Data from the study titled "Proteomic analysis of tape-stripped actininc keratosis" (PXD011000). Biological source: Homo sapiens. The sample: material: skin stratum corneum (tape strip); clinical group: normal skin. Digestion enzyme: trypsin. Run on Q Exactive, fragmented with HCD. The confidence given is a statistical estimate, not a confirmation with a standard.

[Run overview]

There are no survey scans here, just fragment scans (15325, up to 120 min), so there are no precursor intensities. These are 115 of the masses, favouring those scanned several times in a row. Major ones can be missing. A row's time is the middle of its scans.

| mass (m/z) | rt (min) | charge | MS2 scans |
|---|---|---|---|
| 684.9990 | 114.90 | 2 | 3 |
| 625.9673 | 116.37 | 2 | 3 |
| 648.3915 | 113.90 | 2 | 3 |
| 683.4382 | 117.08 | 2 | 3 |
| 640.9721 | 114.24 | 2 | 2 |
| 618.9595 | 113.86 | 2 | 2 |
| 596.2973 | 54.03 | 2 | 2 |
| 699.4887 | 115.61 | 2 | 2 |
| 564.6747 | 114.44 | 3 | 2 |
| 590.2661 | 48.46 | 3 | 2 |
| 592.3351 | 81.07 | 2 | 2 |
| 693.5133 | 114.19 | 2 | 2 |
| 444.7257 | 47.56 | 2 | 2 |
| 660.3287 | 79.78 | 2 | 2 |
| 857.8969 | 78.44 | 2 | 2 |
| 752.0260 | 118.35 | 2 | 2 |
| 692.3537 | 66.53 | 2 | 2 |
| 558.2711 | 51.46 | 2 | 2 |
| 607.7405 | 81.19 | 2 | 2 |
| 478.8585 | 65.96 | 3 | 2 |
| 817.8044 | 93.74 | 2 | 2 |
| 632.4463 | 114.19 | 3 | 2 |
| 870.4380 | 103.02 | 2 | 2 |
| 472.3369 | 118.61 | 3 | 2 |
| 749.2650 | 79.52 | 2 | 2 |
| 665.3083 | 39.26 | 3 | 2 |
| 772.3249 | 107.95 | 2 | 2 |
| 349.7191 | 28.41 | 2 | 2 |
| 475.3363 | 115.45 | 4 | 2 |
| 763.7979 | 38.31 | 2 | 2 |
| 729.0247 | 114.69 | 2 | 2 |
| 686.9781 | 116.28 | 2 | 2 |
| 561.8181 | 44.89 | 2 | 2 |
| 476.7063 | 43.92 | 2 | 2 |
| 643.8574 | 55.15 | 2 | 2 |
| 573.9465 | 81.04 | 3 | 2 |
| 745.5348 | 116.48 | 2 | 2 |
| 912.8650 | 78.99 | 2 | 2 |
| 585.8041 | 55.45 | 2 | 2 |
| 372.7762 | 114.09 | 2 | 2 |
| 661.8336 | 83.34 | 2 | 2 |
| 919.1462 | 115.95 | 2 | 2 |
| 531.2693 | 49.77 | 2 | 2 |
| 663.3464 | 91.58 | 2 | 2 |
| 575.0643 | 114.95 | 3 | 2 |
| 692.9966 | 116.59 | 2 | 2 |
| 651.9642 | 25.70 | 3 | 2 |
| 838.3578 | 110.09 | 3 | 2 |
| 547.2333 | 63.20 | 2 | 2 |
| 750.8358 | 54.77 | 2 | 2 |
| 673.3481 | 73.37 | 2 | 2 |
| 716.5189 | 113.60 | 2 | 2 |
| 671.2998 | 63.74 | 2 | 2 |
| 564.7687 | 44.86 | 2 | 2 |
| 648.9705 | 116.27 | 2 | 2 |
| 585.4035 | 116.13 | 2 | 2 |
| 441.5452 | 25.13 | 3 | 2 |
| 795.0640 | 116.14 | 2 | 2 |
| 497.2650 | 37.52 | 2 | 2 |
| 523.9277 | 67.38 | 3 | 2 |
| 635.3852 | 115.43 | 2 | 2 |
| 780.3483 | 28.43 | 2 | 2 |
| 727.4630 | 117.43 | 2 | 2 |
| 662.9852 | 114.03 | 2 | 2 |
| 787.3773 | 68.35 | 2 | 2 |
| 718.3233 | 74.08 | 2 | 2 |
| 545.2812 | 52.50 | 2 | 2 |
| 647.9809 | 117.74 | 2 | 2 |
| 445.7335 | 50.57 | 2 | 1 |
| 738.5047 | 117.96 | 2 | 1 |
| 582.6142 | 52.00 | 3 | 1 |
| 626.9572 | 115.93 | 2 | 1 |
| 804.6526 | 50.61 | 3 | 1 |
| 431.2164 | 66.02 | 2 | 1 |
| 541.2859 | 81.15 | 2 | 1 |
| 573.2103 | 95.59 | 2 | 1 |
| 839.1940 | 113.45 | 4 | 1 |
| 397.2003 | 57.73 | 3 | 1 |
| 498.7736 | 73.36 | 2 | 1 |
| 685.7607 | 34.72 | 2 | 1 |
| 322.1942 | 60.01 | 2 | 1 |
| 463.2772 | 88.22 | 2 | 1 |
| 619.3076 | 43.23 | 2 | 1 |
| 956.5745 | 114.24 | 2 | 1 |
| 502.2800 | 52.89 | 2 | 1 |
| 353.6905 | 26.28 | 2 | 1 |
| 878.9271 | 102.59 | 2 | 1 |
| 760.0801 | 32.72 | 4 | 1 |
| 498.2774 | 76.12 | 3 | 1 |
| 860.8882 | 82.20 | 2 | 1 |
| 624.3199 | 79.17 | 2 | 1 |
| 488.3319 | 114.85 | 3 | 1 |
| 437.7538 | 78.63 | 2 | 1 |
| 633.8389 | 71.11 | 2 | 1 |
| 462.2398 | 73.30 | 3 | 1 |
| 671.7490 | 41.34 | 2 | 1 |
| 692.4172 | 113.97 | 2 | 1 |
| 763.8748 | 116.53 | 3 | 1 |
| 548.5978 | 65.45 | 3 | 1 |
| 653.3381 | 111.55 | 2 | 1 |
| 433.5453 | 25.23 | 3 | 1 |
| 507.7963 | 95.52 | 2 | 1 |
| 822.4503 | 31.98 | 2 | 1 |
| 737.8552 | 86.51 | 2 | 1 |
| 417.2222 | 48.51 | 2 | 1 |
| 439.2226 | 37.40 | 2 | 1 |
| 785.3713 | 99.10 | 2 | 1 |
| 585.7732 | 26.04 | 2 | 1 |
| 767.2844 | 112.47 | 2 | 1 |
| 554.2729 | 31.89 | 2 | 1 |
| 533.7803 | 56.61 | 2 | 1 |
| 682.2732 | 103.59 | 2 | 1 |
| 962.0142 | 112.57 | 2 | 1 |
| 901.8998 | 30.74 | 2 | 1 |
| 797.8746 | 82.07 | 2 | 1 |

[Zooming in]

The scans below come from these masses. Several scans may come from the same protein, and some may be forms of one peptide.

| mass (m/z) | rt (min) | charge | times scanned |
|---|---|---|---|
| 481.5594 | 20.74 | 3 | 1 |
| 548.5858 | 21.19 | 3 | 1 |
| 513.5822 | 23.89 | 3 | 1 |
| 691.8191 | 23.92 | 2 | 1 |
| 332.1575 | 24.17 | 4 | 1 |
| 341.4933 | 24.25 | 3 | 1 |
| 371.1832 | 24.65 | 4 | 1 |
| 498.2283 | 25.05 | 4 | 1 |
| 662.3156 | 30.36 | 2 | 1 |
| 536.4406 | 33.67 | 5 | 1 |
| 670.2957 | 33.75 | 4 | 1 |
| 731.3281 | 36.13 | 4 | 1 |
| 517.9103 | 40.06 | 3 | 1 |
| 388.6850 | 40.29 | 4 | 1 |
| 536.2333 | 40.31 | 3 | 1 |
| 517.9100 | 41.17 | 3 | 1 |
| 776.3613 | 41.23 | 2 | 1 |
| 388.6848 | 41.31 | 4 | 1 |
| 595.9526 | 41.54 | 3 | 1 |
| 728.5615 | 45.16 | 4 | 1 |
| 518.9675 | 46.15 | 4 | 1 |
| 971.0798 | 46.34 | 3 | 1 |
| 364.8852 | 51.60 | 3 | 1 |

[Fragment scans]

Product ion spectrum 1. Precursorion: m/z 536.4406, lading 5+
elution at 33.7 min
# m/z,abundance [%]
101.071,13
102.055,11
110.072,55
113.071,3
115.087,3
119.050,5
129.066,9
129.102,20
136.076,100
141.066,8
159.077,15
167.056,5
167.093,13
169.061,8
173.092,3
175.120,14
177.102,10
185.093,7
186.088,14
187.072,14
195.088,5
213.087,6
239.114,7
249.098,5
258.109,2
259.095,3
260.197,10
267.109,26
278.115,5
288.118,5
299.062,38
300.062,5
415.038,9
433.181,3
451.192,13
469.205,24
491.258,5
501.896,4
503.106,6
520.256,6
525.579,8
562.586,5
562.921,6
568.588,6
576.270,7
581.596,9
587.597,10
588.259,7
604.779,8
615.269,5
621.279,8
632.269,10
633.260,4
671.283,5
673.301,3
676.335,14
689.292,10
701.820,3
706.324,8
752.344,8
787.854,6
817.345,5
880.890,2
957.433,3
Best match: HETTYGQTGEATGHGH(cam)SGHGQSTQR
Reliability: 60%
Alternative assignments: HETTYGQTGEATGHGHSGH(cam)GQSTQR (20%); HETTYGQTGEATGH(cam)GHSGHGQSTQR (5%)
Protein: Filaggrin-2 (FLG2, Q5D862)
Annotated peaks for the leading candidate:
175.120 → y1
491.258 → y4
676.335 → y6
957.433 → y9
576.270 → y10++
604.779 → y11++
673.301 → y12++
701.820 → y13++
752.344 → y14++
501.896 → y14+++
787.854 → y15++
525.579 → y15+++
568.588 → y16+++
880.890 → y17++
587.597 → y17+++
621.279 → y18+++
267.109 → b2
469.205 → b4
632.269 → b5
689.292 → b6
817.345 → b7
588.259 → b11++
249.098 → b2-H2O
451.192 → b4-H2O
671.283 → b6-H2O
239.114 → a2
141.066 → internal TG-H2O
159.077 → internal TG
167.093 → internal GH-CO
169.061 → internal GE-H2O
173.092 → internal AT
186.088 → internal GQ
187.072 → internal GE
195.088 → internal GH
258.109 → internal GEA
288.118 → internal TGE
101.071 → imm. Q
102.055 → imm. E
110.072 → imm. H
136.076 → imm. Y

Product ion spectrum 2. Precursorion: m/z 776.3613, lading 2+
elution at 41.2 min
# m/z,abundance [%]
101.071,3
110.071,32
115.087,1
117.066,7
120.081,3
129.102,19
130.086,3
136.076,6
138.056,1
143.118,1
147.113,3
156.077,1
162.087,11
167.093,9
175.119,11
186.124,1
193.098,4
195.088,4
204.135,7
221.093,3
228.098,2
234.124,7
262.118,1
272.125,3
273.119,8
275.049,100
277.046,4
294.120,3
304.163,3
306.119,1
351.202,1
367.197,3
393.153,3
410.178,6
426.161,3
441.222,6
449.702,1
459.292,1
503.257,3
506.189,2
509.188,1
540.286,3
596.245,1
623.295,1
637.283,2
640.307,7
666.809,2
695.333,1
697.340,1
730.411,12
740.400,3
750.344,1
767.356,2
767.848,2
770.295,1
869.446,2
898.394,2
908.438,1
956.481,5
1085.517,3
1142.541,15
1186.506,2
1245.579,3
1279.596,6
Best match: (cam)-SQHGESESIVHER
Reliability: 65%
Alternative assignments: something else (35%)
Protein: Filaggrin-2 (FLG2, Q5D862), if the peptide is right
Annotated peaks:
175.119 → y1
304.163 → y2
441.222 → y3
540.286 → y4
740.400 → y6
869.446 → y7
956.481 → y8
1085.517 → y9
1142.541 → y10
1279.596 → y11
640.307 → y11++
273.119 → b2
410.178 → b3
596.245 → b5
695.333 → y12-H2O++
393.153 → b3-NH3
117.066 → a1
767.356 → parent-H2O++
767.848 → parent-NH3++
101.071 → imm. Q
110.071 → imm. H

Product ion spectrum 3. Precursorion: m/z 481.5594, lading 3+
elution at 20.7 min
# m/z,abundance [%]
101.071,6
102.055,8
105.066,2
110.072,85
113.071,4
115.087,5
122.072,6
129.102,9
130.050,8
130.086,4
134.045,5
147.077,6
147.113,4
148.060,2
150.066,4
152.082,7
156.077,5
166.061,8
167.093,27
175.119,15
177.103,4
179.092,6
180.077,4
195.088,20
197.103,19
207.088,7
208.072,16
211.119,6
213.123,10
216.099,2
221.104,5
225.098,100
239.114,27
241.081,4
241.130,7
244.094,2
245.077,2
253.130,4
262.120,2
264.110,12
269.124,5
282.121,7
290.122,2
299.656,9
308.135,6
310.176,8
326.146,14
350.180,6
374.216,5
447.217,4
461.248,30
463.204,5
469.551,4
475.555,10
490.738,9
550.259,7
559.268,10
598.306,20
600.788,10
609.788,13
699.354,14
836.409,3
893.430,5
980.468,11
Best match: SHTHSGHTHSQAR
Reliability: 99%
Protein: Filaggrin-2 (FLG2, Q5D862)
Annotated peaks:
175.119 → y1
374.216 → y3
461.248 → y4
598.306 → y5
299.656 → y5++
699.354 → y6
350.180 → y6++
836.409 → y7
893.430 → y8
447.217 → y8++
980.468 → y9
490.738 → y9++
559.268 → y10++
609.788 → y11++
225.098 → b2
326.146 → b3
463.204 → b4
550.259 → y10-H2O++
600.788 → y11-H2O++
207.088 → b2-H2O
308.135 → b3-H2O
197.103 → a2
475.555 → parent-H2O+++
167.093 → internal GH-CO
195.088 → internal GH
211.119 → internal HT-CO
216.099 → internal SQ
221.104 → internal HT-H2O
239.114 → internal HT
264.110 → internal HSG-H2O
282.121 → internal HSG
101.071 → imm. Q
110.072 → imm. H

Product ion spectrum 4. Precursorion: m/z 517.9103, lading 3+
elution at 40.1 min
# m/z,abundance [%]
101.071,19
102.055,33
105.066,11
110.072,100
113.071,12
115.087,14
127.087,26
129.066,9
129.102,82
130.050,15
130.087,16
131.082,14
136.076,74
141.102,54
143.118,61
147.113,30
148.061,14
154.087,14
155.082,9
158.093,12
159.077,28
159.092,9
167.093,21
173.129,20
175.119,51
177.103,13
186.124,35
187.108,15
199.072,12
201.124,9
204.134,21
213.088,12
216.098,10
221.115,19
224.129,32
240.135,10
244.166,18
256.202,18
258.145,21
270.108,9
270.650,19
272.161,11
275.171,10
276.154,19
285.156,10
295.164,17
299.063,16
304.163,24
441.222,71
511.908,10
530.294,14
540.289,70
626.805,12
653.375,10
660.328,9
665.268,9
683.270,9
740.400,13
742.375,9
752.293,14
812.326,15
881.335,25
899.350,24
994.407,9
Best match: SQH(cam)GESESIVHER
Reliability: 60%
Alternative assignments: SQHGE(cam)SESIVHER (10%); something else (30%)
Protein: Filaggrin-2 (FLG2, Q5D862), if the peptide is right
Annotated peaks for the leading candidate:
175.119 → y1
304.163 → y2
441.222 → y3
221.115 → y3++
540.289 → y4
270.650 → y4++
653.375 → y5
740.400 → y6
216.098 → b2
683.270 → b6
812.326 → b7
899.350 → b8
158.093 → y1-NH3
199.072 → b2-NH3
665.268 → b6-H2O
881.335 → b8-H2O
511.908 → parent-H2O+++
101.071 → imm. Q
102.055 → imm. E
110.072 → imm. H

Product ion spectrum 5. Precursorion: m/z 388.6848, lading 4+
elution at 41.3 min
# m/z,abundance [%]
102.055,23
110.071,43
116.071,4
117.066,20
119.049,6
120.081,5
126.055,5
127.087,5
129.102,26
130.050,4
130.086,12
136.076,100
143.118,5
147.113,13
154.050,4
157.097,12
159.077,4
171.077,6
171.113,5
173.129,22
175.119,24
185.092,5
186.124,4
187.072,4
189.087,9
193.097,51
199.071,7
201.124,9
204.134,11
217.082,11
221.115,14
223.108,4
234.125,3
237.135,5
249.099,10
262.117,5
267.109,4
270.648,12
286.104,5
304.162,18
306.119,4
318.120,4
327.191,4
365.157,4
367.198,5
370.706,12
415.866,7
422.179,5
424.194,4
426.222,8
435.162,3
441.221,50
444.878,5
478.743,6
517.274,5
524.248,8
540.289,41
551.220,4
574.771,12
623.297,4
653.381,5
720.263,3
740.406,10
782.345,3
Best match: (cam)-SQHGESESIVHER
Reliability: 45%
Alternative assignments: SQH(cam)GESESIVHER (25%); something else (30%)
Protein: Filaggrin-2 (FLG2, Q5D862), if the peptide is right
Annotated peaks for the leading candidate:
175.119 → y1
304.162 → y2
441.221 → y3
221.115 → y3++
540.289 → y4
270.648 → y4++
327.191 → y5++
740.406 → y6
370.706 → y6++
478.743 → y8++
424.194 → y3-NH3
426.222 → y7-H2O++
117.066 → a1
102.055 → imm. E
110.071 → imm. H

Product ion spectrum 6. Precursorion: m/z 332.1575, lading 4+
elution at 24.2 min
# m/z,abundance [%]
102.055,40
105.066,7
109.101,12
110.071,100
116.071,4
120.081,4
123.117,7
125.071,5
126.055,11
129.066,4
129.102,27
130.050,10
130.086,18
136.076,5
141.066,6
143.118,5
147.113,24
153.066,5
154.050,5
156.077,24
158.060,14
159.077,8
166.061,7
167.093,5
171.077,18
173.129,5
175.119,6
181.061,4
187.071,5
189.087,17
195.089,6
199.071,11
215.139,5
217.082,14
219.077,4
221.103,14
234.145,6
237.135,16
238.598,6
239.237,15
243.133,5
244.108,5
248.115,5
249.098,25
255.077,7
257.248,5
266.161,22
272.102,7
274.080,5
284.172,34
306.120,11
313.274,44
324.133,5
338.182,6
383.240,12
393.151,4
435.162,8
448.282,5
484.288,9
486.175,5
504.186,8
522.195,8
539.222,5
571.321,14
Best match: SQHGESESTVHK
Reliability: 99%
Protein: Filaggrin-2 (FLG2, Q5D862)
Annotated peaks:
147.113 → y1
284.172 → y2
383.240 → y3
484.288 → y4
571.321 → y5
539.222 → b5
129.102 → y1-H2O
130.086 → y1-NH3
266.161 → y2-H2O
199.071 → b2-NH3
393.151 → b4-NH3
522.195 → b5-NH3
306.120 → internal HGE-H2O
324.133 → internal HGE
338.182 → internal TVH
102.055 → imm. E
110.071 → imm. H

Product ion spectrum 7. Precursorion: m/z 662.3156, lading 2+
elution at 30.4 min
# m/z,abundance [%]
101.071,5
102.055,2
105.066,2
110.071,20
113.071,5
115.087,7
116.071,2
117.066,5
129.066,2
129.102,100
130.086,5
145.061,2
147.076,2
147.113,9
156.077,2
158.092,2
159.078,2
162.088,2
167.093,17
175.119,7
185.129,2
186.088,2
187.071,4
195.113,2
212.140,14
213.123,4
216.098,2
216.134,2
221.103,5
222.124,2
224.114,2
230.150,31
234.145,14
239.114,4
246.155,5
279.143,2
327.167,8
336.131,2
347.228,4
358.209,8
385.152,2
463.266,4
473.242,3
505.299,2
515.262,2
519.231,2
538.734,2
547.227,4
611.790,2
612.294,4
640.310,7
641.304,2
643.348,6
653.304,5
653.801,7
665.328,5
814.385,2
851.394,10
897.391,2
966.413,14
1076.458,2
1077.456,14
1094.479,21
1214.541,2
Best match: TKQDGEC(cam)GTLSK
Reliability: 99%
Protein: Filaggrin-2 (FLG2, Q5D862)
Annotated peaks:
147.113 → y1
234.145 → y2
347.228 → y3
505.299 → y5
665.328 → y6
851.394 → y8
966.413 → y9
1094.479 → y10
611.790 → y11++
230.150 → b2
358.209 → b3
129.102 → y1-H2O
130.086 → y1-NH3
216.134 → y2-H2O
1077.456 → y10-NH3
538.734 → y10-H2O++
212.140 → b2-H2O
213.123 → b2-NH3
653.304 → parent-H2O++
653.801 → parent-NH3++
159.078 → internal GT
187.071 → internal GE
101.071 → imm. Q
102.055 → imm. E
612.294 → y11++ isotope

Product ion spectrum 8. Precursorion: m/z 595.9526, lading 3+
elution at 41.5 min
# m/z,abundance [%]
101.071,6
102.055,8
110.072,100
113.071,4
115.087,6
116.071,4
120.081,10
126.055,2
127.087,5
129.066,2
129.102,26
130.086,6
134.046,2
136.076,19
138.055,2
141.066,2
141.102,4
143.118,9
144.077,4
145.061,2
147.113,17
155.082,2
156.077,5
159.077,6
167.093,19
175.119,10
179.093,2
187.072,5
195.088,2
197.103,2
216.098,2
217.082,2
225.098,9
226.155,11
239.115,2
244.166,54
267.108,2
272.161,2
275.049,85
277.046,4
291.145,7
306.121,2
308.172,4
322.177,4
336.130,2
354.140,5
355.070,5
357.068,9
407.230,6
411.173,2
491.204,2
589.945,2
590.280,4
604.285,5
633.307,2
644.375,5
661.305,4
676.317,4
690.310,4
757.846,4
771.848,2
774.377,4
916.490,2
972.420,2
Best match: HSEHIHTQAGSH(cam)YPK
Reliability: 35%
Alternative assignments: HSEHIH(cam)TQAGSHYPK (30%); something else (35%)
Protein: Filaggrin-2 (FLG2, Q5D862), if the peptide is right
Annotated peaks for the leading candidate:
147.113 → y1
244.166 → y2
407.230 → y3
225.098 → b2
354.140 → b3
491.204 → b4
604.285 → b5
690.310 → b12++
771.848 → b13++
129.102 → y1-H2O
130.086 → y1-NH3
226.155 → y2-H2O
336.130 → b3-H2O
197.103 → a2
589.945 → parent-H2O+++
590.280 → parent-NH3+++
129.066 → internal AG
145.061 → internal GS
216.098 → internal AGS
217.082 → internal SE
239.115 → internal HT
267.108 → internal EH
101.071 → imm. Q
102.055 → imm. E
110.072 → imm. H
136.076 → imm. Y

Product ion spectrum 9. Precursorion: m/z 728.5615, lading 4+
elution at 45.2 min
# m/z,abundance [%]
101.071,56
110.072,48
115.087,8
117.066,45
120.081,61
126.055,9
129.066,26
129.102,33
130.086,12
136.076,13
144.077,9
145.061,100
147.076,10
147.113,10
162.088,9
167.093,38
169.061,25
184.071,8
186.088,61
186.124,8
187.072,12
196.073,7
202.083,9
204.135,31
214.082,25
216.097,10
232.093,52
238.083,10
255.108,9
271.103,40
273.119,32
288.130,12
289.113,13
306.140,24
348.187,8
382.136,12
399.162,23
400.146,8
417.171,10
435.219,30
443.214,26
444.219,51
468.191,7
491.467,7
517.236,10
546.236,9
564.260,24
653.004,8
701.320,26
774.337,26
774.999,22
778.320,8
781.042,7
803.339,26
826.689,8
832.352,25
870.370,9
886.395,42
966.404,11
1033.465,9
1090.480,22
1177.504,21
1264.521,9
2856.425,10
Best match: SGSGQSSGFGQH(cam)GSGSGQSSGFGQHESGSGK
Reliability: 65%
Alternative assignments: something else (35%)
Protein: Filaggrin-2 (FLG2, Q5D862), if the peptide is right
Annotated peaks:
147.113 → y1
204.135 → y2
348.187 → y4
435.219 → y5
564.260 → y6
701.320 → y7
886.395 → y9
1033.465 → y10
517.236 → y10++
1090.480 → y11
1177.504 → y12
966.404 → y20++
774.337 → y24+++
803.339 → y25+++
832.352 → y26+++
145.061 → b2
232.093 → b3
289.113 → b4
417.171 → b5
129.102 → y1-H2O
130.086 → y1-NH3
186.124 → y2-H2O
214.082 → b3-H2O
271.103 → b4-H2O
399.162 → b5-H2O
400.146 → b5-NH3
117.066 → a2
184.071 → internal GSG-H2O
186.088 → internal GQ
202.083 → internal GSG
216.097 → internal QS
255.108 → internal SGQ-H2O
273.119 → internal SGQ
101.071 → imm. Q
110.072 → imm. H
120.081 → imm. F

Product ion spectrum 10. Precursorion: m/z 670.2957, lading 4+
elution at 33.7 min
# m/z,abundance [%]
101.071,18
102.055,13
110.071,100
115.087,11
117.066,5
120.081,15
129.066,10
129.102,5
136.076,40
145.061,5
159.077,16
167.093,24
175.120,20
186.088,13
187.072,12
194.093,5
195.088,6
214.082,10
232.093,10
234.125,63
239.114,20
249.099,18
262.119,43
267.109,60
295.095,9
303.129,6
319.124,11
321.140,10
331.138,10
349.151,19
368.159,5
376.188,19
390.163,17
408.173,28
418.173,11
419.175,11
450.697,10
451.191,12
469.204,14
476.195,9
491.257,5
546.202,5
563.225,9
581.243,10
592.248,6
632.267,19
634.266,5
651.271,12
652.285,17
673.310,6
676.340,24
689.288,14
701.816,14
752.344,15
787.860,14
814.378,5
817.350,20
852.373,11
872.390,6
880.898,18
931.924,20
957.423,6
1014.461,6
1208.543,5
Best match: HETTYGQTGEATGHGHSGH(cam)GQSTQR
Reliability: 65%
Alternative assignments: HETTYGQTGEATGHGH(cam)SGHGQSTQR (5%); something else (30%)
Protein: Filaggrin-2 (FLG2, Q5D862), if the peptide is right
Annotated peaks for the leading candidate:
175.120 → y1
491.257 → y4
676.340 → y6
1014.461 → y9
1208.543 → y11
673.310 → y12++
701.816 → y13++
752.344 → y14++
787.860 → y15++
852.373 → y16++
880.898 → y17++
267.109 → b2
368.159 → b3
469.204 → b4
632.267 → b5
689.288 → b6
817.350 → b7
872.390 → y17-NH3++
249.099 → b2-H2O
451.191 → b4-H2O
450.697 → b8-H2O++
957.423 → b9-H2O
239.114 → a2
117.066 → internal SG-CO
145.061 → internal SG
159.077 → internal TG
167.093 → internal GH-CO
186.088 → internal GQ
187.072 → internal GE
195.088 → internal GH
349.151 → internal YGQ
419.175 → internal HGHS
101.071 → imm. Q
102.055 → imm. E
110.071 → imm. H
136.076 → imm. Y

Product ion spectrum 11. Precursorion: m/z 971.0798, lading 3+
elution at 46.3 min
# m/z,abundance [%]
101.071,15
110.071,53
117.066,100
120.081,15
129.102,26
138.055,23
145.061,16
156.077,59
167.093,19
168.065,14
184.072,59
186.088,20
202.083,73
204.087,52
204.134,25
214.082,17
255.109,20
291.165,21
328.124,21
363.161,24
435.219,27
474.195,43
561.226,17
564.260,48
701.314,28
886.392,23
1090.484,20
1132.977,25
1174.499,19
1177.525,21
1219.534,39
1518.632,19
Best match: (cam)-SGSGQSSGFGQHGSGSGQSSGFGQHESGSGK
Reliability: 40%
Alternative assignments: something else (60%)
Protein: Filaggrin-2 (FLG2, Q5D862), if the peptide is right
Annotated peaks:
204.134 → y2
291.165 → y3
435.219 → y5
564.260 → y6
701.314 → y7
886.392 → y9
1090.484 → y11
1177.525 → y12
1219.534 → y26++
145.061 → b1
202.083 → b2
474.195 → b5
561.226 → b6
1174.499 → b12
129.102 → y1-H2O
184.072 → b2-H2O
328.124 → b4-H2O
117.066 → a1
186.088 → internal GQ
101.071 → imm. Q
110.071 → imm. H
120.081 → imm. F

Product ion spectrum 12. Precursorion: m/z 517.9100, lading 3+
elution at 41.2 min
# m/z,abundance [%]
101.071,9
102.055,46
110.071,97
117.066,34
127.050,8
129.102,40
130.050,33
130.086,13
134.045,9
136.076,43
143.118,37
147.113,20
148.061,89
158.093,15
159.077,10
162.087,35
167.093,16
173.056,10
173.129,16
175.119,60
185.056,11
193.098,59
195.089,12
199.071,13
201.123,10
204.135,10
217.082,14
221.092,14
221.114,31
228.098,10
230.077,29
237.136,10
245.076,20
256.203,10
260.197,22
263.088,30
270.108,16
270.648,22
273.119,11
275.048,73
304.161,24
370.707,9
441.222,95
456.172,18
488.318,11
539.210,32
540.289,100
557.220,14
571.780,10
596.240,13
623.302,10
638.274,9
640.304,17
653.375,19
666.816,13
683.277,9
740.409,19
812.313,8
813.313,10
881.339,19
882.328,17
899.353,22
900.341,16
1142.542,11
Best match: (cam)-SQHGESESIVHER
Reliability: 65%
Alternative assignments: something else (35%)
Protein: Filaggrin-2 (FLG2, Q5D862), if the peptide is right
Annotated peaks:
175.119 → y1
304.161 → y2
441.222 → y3
221.114 → y3++
540.289 → y4
270.648 → y4++
653.375 → y5
740.409 → y6
370.707 → y6++
1142.542 → y10
571.780 → y10++
640.304 → y11++
273.119 → b2
596.240 → b5
683.277 → b6
812.313 → b7
899.353 → b8
158.093 → y1-NH3
881.339 → b8-H2O
882.328 → b8-NH3
117.066 → a1
167.093 → internal HG-CO
173.129 → internal SI-CO
195.089 → internal HG
199.071 → internal ES-H2O
201.123 → internal SI
217.082 → internal ES
237.136 → internal VH
101.071 → imm. Q
102.055 → imm. E
110.071 → imm. H

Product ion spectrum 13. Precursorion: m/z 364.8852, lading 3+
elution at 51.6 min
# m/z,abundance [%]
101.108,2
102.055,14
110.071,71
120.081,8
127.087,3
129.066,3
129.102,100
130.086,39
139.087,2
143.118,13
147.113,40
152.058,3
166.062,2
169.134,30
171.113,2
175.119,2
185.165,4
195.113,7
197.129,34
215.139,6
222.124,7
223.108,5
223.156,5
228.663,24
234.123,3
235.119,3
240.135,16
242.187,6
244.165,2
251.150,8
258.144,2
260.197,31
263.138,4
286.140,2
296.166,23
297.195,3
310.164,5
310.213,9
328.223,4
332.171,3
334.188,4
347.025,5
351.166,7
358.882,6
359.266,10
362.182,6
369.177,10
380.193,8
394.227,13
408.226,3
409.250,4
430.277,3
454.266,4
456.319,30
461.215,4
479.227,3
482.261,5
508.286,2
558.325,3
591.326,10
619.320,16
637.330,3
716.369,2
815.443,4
Best match: EKELHPVLK
Reliability: 99%
Protein: Filaggrin-2 (FLG2, Q5D862)
Annotated peaks:
147.113 → y1
260.197 → y2
359.266 → y3
456.319 → y4
228.663 → y4++
297.195 → y5++
258.144 → b2
637.330 → b5
129.102 → y1-H2O
130.086 → y1-NH3
242.187 → y2-H2O
409.250 → y7-H2O++
240.135 → b2-H2O
369.177 → b3-H2O
482.261 → b4-H2O
619.320 → b5-H2O
310.164 → b5-H2O++
716.369 → b6-H2O
815.443 → b7-H2O
408.226 → b7-H2O++
102.055 → a1
358.882 → parent-H2O+++
169.134 → internal PV-CO
197.129 → internal PV
223.156 → internal LH-CO
235.119 → internal HP
251.150 → internal LH
310.213 → internal PVL
334.188 → internal HPV
362.182 → internal ELH-H2O
380.193 → internal ELH
508.286 → internal KELH
101.108 → imm. K
110.071 → imm. H

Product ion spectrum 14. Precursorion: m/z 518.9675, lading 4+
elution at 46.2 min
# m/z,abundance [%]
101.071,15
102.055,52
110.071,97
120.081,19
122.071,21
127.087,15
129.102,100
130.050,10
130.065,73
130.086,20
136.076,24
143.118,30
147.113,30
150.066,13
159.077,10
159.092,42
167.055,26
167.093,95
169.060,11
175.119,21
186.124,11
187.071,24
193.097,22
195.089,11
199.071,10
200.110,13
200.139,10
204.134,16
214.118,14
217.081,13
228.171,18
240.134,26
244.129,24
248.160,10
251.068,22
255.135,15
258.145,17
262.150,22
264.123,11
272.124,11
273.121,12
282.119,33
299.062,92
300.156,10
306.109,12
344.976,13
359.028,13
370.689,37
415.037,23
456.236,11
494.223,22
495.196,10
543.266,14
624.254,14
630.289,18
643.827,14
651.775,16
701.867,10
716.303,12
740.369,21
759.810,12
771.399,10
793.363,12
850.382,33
Best match: H(cam)SSWSEGEEHGYSSGHSR
Reliability: 50%
Alternative assignments: (cam)-HSSWSEGEEHGYSSGHSR (40%)
Protein: Filaggrin-2 (FLG2, Q5D862)
Annotated peaks for the leading candidate:
175.119 → y1
262.150 → y2
200.110 → y3++
456.236 → y4
543.266 → y5
630.289 → y6
793.363 → y7
850.382 → y8
494.223 → y9++
651.775 → y12++
716.303 → y13++
759.810 → y14++
282.119 → b2
624.254 → b5-H2O
167.093 → a1
102.055 → imm. E
110.071 → imm. H
136.076 → imm. Y
159.092 → imm. W

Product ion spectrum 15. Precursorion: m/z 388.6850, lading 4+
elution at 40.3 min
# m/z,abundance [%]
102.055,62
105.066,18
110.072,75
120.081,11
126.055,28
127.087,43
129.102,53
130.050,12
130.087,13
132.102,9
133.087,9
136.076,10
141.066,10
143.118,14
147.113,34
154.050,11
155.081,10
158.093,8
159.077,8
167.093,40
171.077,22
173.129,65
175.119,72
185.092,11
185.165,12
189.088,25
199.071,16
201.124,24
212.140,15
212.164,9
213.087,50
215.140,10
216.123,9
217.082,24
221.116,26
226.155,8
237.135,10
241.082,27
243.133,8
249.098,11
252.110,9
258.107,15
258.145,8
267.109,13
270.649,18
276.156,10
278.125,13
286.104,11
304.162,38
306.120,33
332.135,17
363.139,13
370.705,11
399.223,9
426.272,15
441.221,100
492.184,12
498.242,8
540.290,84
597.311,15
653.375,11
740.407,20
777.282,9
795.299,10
Best match: (cam)-SQHGESESIVHER
Reliability: 45%
Alternative assignments: SQH(cam)GESESIVHER (20%); something else (35%)
Protein: Filaggrin-2 (FLG2, Q5D862), if the peptide is right
Annotated peaks for the leading candidate:
175.119 → y1
304.162 → y2
441.221 → y3
221.116 → y3++
540.290 → y4
270.649 → y4++
653.375 → y5
740.407 → y6
370.705 → y6++
158.093 → y1-NH3
795.299 → b7-NH3
102.055 → imm. E
110.072 → imm. H

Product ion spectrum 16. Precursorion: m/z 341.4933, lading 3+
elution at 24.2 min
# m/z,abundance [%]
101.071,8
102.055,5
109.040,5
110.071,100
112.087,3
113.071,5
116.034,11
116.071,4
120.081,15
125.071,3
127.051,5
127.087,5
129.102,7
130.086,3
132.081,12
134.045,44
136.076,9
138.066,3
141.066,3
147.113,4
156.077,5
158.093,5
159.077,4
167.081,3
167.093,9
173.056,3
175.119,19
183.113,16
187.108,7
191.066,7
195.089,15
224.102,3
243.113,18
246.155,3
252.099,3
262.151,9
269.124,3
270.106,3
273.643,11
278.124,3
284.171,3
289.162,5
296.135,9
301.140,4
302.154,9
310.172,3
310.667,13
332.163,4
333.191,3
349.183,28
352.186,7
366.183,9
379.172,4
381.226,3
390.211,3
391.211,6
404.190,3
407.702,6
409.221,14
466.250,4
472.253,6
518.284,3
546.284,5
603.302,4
Best match: HGTIHGQTGD
Reliability: 99%
Protein: Filaggrin-2 (FLG2, Q5D862)
Annotated peaks:
134.045 → y1
191.066 → y2
195.089 → b2
296.135 → b3
409.221 → b4
546.284 → b5
273.643 → b5++
603.302 → b6
302.154 → b6++
366.183 → b7++
116.034 → y1-H2O
173.056 → y2-H2O
278.124 → b3-H2O
391.211 → b4-H2O
407.702 → b8-H2O++
167.093 → a2
381.226 → a4
518.284 → a5
141.066 → internal GT-H2O
159.077 → internal GT
101.071 → imm. Q
110.071 → imm. H

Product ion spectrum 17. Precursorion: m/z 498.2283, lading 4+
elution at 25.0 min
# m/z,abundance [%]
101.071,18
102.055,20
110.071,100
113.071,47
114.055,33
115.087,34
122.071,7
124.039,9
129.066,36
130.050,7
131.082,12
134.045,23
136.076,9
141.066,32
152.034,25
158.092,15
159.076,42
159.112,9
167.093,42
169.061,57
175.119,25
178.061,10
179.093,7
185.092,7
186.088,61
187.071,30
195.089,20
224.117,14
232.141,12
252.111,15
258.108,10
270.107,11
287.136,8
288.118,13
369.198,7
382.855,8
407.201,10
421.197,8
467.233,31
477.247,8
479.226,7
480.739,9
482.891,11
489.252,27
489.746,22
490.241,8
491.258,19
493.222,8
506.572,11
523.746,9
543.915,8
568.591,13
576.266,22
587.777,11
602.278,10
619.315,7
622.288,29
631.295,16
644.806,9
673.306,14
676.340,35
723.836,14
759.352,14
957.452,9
Best match: GQTGEATGHGHSGHGQSTQR
Reliability: 99%
Protein: Filaggrin-2 (FLG2, Q5D862)
Annotated peaks:
175.119 → y1
491.258 → y4
619.315 → y5
676.340 → y6
407.201 → y7++
957.452 → y9
479.226 → y9++
576.266 → y11++
644.806 → y12++
673.306 → y13++
723.836 → y14++
482.891 → y14+++
759.352 → y15++
506.572 → y15+++
568.591 → y17+++
602.278 → y18+++
186.088 → b2
287.136 → b3
169.061 → b2-NH3
270.107 → b3-NH3
158.092 → a2
252.111 → internal GHG
258.108 → internal GEA
288.118 → internal TGE
101.071 → imm. Q
102.055 → imm. E
110.071 → imm. H

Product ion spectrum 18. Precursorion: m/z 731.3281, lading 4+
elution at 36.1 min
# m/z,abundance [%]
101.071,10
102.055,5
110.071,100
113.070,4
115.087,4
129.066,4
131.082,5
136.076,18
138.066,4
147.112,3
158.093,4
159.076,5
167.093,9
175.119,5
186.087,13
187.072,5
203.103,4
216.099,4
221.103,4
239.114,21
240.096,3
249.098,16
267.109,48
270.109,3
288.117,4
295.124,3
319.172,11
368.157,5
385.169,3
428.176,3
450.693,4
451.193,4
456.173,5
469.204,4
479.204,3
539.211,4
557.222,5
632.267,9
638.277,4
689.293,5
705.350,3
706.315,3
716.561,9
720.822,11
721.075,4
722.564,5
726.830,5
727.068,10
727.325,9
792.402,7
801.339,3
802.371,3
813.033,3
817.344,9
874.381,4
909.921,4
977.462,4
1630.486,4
Best match: HETTYGQTGEATGHGHSGHGQSTQ(deam)RGSR
Reliability: 65%
Alternative assignments: HETTYGQTGEATGHGHSGHGQ(deam)STQRGSR (15%); something else (20%)
Protein: Filaggrin-2 (FLG2, Q5D862)
Annotated peaks for the leading candidate:
175.119 → y1
319.172 → y3
792.402 → y7
977.462 → y9
726.830 → y14++
909.921 → y18++
267.109 → b2
368.157 → b3
469.204 → b4
632.267 → b5
689.293 → b6
817.344 → b7
158.093 → y1-NH3
249.098 → b2-H2O
451.193 → b4-H2O
450.693 → b8-H2O++
479.204 → b9-H2O++
239.114 → a2
727.068 → parent-NH3++++
131.082 → internal TG-CO
159.076 → internal TG
186.087 → internal GQ
187.072 → internal GE
203.103 → internal TT
216.099 → internal QS
270.109 → internal TGE-H2O
288.117 → internal TGE
101.071 → imm. Q
102.055 → imm. E
110.071 → imm. H
136.076 → imm. Y
727.325 → parent-NH3++++ isotope

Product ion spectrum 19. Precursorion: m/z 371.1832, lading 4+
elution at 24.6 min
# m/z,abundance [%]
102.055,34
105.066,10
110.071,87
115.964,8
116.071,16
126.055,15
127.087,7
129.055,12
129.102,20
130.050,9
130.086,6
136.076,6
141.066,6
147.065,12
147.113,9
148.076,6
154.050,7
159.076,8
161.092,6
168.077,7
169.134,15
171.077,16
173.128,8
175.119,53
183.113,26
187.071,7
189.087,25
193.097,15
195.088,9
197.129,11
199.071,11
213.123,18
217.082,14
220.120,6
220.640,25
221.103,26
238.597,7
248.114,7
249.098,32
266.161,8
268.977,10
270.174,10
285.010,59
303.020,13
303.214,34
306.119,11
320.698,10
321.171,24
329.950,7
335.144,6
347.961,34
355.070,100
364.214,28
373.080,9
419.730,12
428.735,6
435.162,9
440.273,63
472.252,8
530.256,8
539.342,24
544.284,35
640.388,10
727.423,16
Against scan 6, the neutral mass is about 156.10 Da heavier. Moved by the same mass: that scan's y1 to 303.214 (y2 here), y2 to 440.273 (y3 here), y3 to 539.342 (y4 here), y4 to 640.388 (y5 here), y5 to 727.423 (y6 here).
Best match: SQHGESESTVHKR
Reliability: 99%
Protein: Filaggrin-2 (FLG2, Q5D862)
Annotated peaks:
175.119 → y1
303.214 → y2
440.273 → y3
220.640 → y3++
539.342 → y4
270.174 → y4++
640.388 → y5
320.698 → y5++
727.423 → y6
364.214 → y6++
428.735 → y7++
472.252 → y8++
419.730 → y7-H2O++
199.071 → b2-NH3
335.144 → b3-H2O
168.077 → b3-H2O++
102.055 → imm. E
110.071 → imm. H

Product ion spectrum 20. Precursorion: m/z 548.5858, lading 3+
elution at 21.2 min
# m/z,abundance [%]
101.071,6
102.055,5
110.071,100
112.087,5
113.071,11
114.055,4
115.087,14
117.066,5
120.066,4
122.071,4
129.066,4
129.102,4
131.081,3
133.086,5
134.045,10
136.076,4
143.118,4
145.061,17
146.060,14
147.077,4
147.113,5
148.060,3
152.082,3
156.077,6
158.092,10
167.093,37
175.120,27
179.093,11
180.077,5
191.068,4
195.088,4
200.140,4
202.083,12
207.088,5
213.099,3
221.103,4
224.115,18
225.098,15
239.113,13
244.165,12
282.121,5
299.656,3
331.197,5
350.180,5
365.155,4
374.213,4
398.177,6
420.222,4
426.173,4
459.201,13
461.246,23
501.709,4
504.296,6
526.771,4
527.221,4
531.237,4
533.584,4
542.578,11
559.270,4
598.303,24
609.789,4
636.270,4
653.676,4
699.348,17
Against scan 3, the neutral mass is about 201.08 Da heavier. Shared peaks include scan 3's y3, y4, y5, y5++, y6, y6++, y10++ and y11++. Shifted by that mass: that scan's b2 to 426.173 (b5 here), b3 to 527.221 (b6 here).
Best match: SGGSHTHSGHTHSQAR
Reliability: 99%
Protein: Filaggrin-2 (FLG2, Q5D862)
Annotated peaks:
175.120 → y1
374.213 → y3
461.246 → y4
598.303 → y5
299.656 → y5++
699.348 → y6
350.180 → y6++
559.270 → y10++
609.789 → y11++
145.061 → b2
202.083 → b3
426.173 → b5
527.221 → b6
158.092 → y1-NH3
117.066 → a2
398.177 → a5
542.578 → parent-H2O+++
167.093 → internal GH-CO
195.088 → internal GH
207.088 → internal SH-H2O
221.103 → internal HT-H2O
225.098 → internal SH
239.113 → internal HT
282.121 → internal GSH
101.071 → imm. Q
110.071 → imm. H
112.087 → imm. R-NH3

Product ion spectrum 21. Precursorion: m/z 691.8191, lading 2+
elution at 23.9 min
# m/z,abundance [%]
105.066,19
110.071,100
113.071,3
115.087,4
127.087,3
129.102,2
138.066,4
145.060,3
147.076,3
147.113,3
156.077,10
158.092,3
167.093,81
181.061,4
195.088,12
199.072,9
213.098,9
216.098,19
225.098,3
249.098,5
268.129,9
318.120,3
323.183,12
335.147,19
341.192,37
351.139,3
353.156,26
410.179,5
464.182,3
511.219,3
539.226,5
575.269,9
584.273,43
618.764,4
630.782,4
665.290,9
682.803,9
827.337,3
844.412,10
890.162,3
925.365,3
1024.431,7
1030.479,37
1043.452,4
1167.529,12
Relative to scan 6, this peptide measures about 57.02 Da heavier. Recurring here: that scan's b5 and y1. Shifted by that mass: that scan's y2 to 341.192.
Best match: SQHGESESTVH(cam)K
Reliability: 75%
Alternative assignments: something else (25%)
Protein: Filaggrin-2 (FLG2, Q5D862), if the peptide is right
Annotated peaks:
147.113 → y1
341.192 → y2
844.412 → y7
1030.479 → y9
1167.529 → y10
584.273 → y10++
216.098 → b2
353.156 → b3
410.179 → b4
539.226 → b5
618.764 → b11++
129.102 → y1-H2O
323.183 → y2-H2O
575.269 → y10-H2O++
199.072 → b2-NH3
335.147 → b3-H2O
925.365 → b9-H2O
1024.431 → b10-H2O
167.093 → internal HG-CO
195.088 → internal HG
110.071 → imm. H

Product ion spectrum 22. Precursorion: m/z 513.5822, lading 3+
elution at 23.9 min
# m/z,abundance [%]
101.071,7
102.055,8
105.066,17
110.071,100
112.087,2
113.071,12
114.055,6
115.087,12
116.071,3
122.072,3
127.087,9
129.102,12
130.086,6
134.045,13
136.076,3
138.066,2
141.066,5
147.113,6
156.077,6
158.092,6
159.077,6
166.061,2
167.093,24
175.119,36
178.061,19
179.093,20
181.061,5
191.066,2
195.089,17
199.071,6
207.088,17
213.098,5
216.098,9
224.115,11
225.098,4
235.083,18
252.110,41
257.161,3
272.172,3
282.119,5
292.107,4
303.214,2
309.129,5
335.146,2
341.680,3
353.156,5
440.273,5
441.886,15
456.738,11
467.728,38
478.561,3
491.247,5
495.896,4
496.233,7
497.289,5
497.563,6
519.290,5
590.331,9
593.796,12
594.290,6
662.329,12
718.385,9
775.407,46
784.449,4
Against scan 19, the neutral mass is about 57.02 Da heavier. The peaks in common include scan 19's y1 and y2. Moved by the same mass: that scan's y3 to 497.289, y6 to 784.449.
Best match: SQHGESESTVH(cam)KR
Reliability: 55%
Alternative assignments: something else (45%)
Protein: Filaggrin-2 (FLG2, Q5D862), if the peptide is right
Annotated peaks:
175.119 → y1
303.214 → y2
497.289 → y3
784.449 → y6
593.796 → y10++
662.329 → y11++
441.886 → y11+++
216.098 → b2
353.156 → b3
158.092 → y1-NH3
199.071 → b2-NH3
335.146 → b3-H2O
101.071 → imm. Q
102.055 → imm. E
110.071 → imm. H
112.087 → imm. R-NH3

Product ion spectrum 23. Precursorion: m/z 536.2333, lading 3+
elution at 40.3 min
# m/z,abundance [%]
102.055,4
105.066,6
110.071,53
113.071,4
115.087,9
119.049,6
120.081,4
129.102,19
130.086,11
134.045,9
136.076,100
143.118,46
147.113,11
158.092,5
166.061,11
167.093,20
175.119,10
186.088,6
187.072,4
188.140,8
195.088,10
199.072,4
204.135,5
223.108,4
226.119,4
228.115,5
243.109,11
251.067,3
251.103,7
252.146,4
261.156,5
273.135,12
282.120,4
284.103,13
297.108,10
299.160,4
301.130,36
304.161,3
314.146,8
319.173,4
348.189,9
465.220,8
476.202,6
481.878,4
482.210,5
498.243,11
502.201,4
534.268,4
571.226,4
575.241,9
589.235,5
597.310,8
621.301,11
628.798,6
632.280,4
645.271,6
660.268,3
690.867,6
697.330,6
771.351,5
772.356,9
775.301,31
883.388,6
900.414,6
Best match: YHRSSC(cam)GHSWSGGK isolated at M+1
Reliability: 90%
Protein: Filaggrin-2 (FLG2, Q5D862)
Annotated peaks:
147.113 → y1
204.135 → y2
261.156 → y3
348.189 → y4
534.268 → y5
621.301 → y6
575.241 → y11++
301.130 → b2
129.102 → y1-H2O
130.086 → y1-NH3
273.135 → a2
282.120 → internal GHS
110.071 → imm. H
136.076 → imm. Y

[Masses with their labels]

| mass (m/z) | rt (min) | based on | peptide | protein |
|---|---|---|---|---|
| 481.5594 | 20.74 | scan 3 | SHTHSGHTHSQAR | FLG2 |
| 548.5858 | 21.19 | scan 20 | SGGSHTHSGHTHSQAR | FLG2 |
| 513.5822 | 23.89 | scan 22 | SQHGESESTVH(cam)KR (uncertain) | FLG2, if the peptide is right |
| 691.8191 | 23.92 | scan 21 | SQHGESESTVH(cam)K (uncertain) | FLG2, if the peptide is right |
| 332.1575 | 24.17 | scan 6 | SQHGESESTVHK | FLG2 |
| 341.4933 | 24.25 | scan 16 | HGTIHGQTGD | FLG2 |
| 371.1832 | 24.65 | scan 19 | SQHGESESTVHKR | FLG2 |
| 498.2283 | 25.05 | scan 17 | GQTGEATGHGHSGHGQSTQR | FLG2 |
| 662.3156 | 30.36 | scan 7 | TKQDGEC(cam)GTLSK | FLG2 |
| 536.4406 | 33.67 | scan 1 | HETTYGQTGEATGHGH(cam)SGHGQSTQR (site uncertain) | FLG2 |
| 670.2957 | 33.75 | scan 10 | HETTYGQTGEATGHGHSGH(cam)GQSTQR (uncertain) | FLG2, if the peptide is right |
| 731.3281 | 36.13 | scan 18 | HETTYGQTGEATGHGHSGHGQSTQ(deam)RGSR (site uncertain) | FLG2 |
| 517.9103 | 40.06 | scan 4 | SQH(cam)GESESIVHER (uncertain) | FLG2, if the peptide is right |
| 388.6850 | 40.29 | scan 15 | (cam)-SQHGESESIVHER (only a guess) | FLG2, if the peptide is right |
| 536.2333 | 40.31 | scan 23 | YHRSSC(cam)GHSWSGGK isolated at M+1 | FLG2 |
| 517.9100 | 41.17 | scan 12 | (cam)-SQHGESESIVHER (uncertain) | FLG2, if the peptide is right |
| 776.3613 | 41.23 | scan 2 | (cam)-SQHGESESIVHER (uncertain) | FLG2, if the peptide is right |
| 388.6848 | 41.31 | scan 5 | (cam)-SQHGESESIVHER (only a guess) | FLG2, if the peptide is right |
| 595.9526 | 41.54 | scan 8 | HSEHIHTQAGSH(cam)YPK (only a guess) | FLG2, if the peptide is right |
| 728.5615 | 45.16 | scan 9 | SGSGQSSGFGQH(cam)GSGSGQSSGFGQHESGSGK (uncertain) | FLG2, if the peptide is right |
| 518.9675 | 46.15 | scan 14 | H(cam)SSWSEGEEHGYSSGHSR (site uncertain) | FLG2 |
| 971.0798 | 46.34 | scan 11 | (cam)-SGSGQSSGFGQHGSGSGQSSGFGQHESGSGK (only a guess) | FLG2, if the peptide is right |
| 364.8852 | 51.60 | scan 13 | EKELHPVLK | FLG2 |

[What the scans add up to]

- Scans 1, 3, 6, 7, 13, 14, 16, 17, 18, 19, 20 and 23: 12 peptides of Filaggrin-2 (FLG2, Q5D862). These scans cover residues 19-30, 38-46, 131-148, 181-194, 1388-1415, 1767-1776 and 1890-1918 of its 2391 residues. Scans 2, 4, 5, 8, 9, 10, 11, 12, 15, 21 and 22 may belong here too.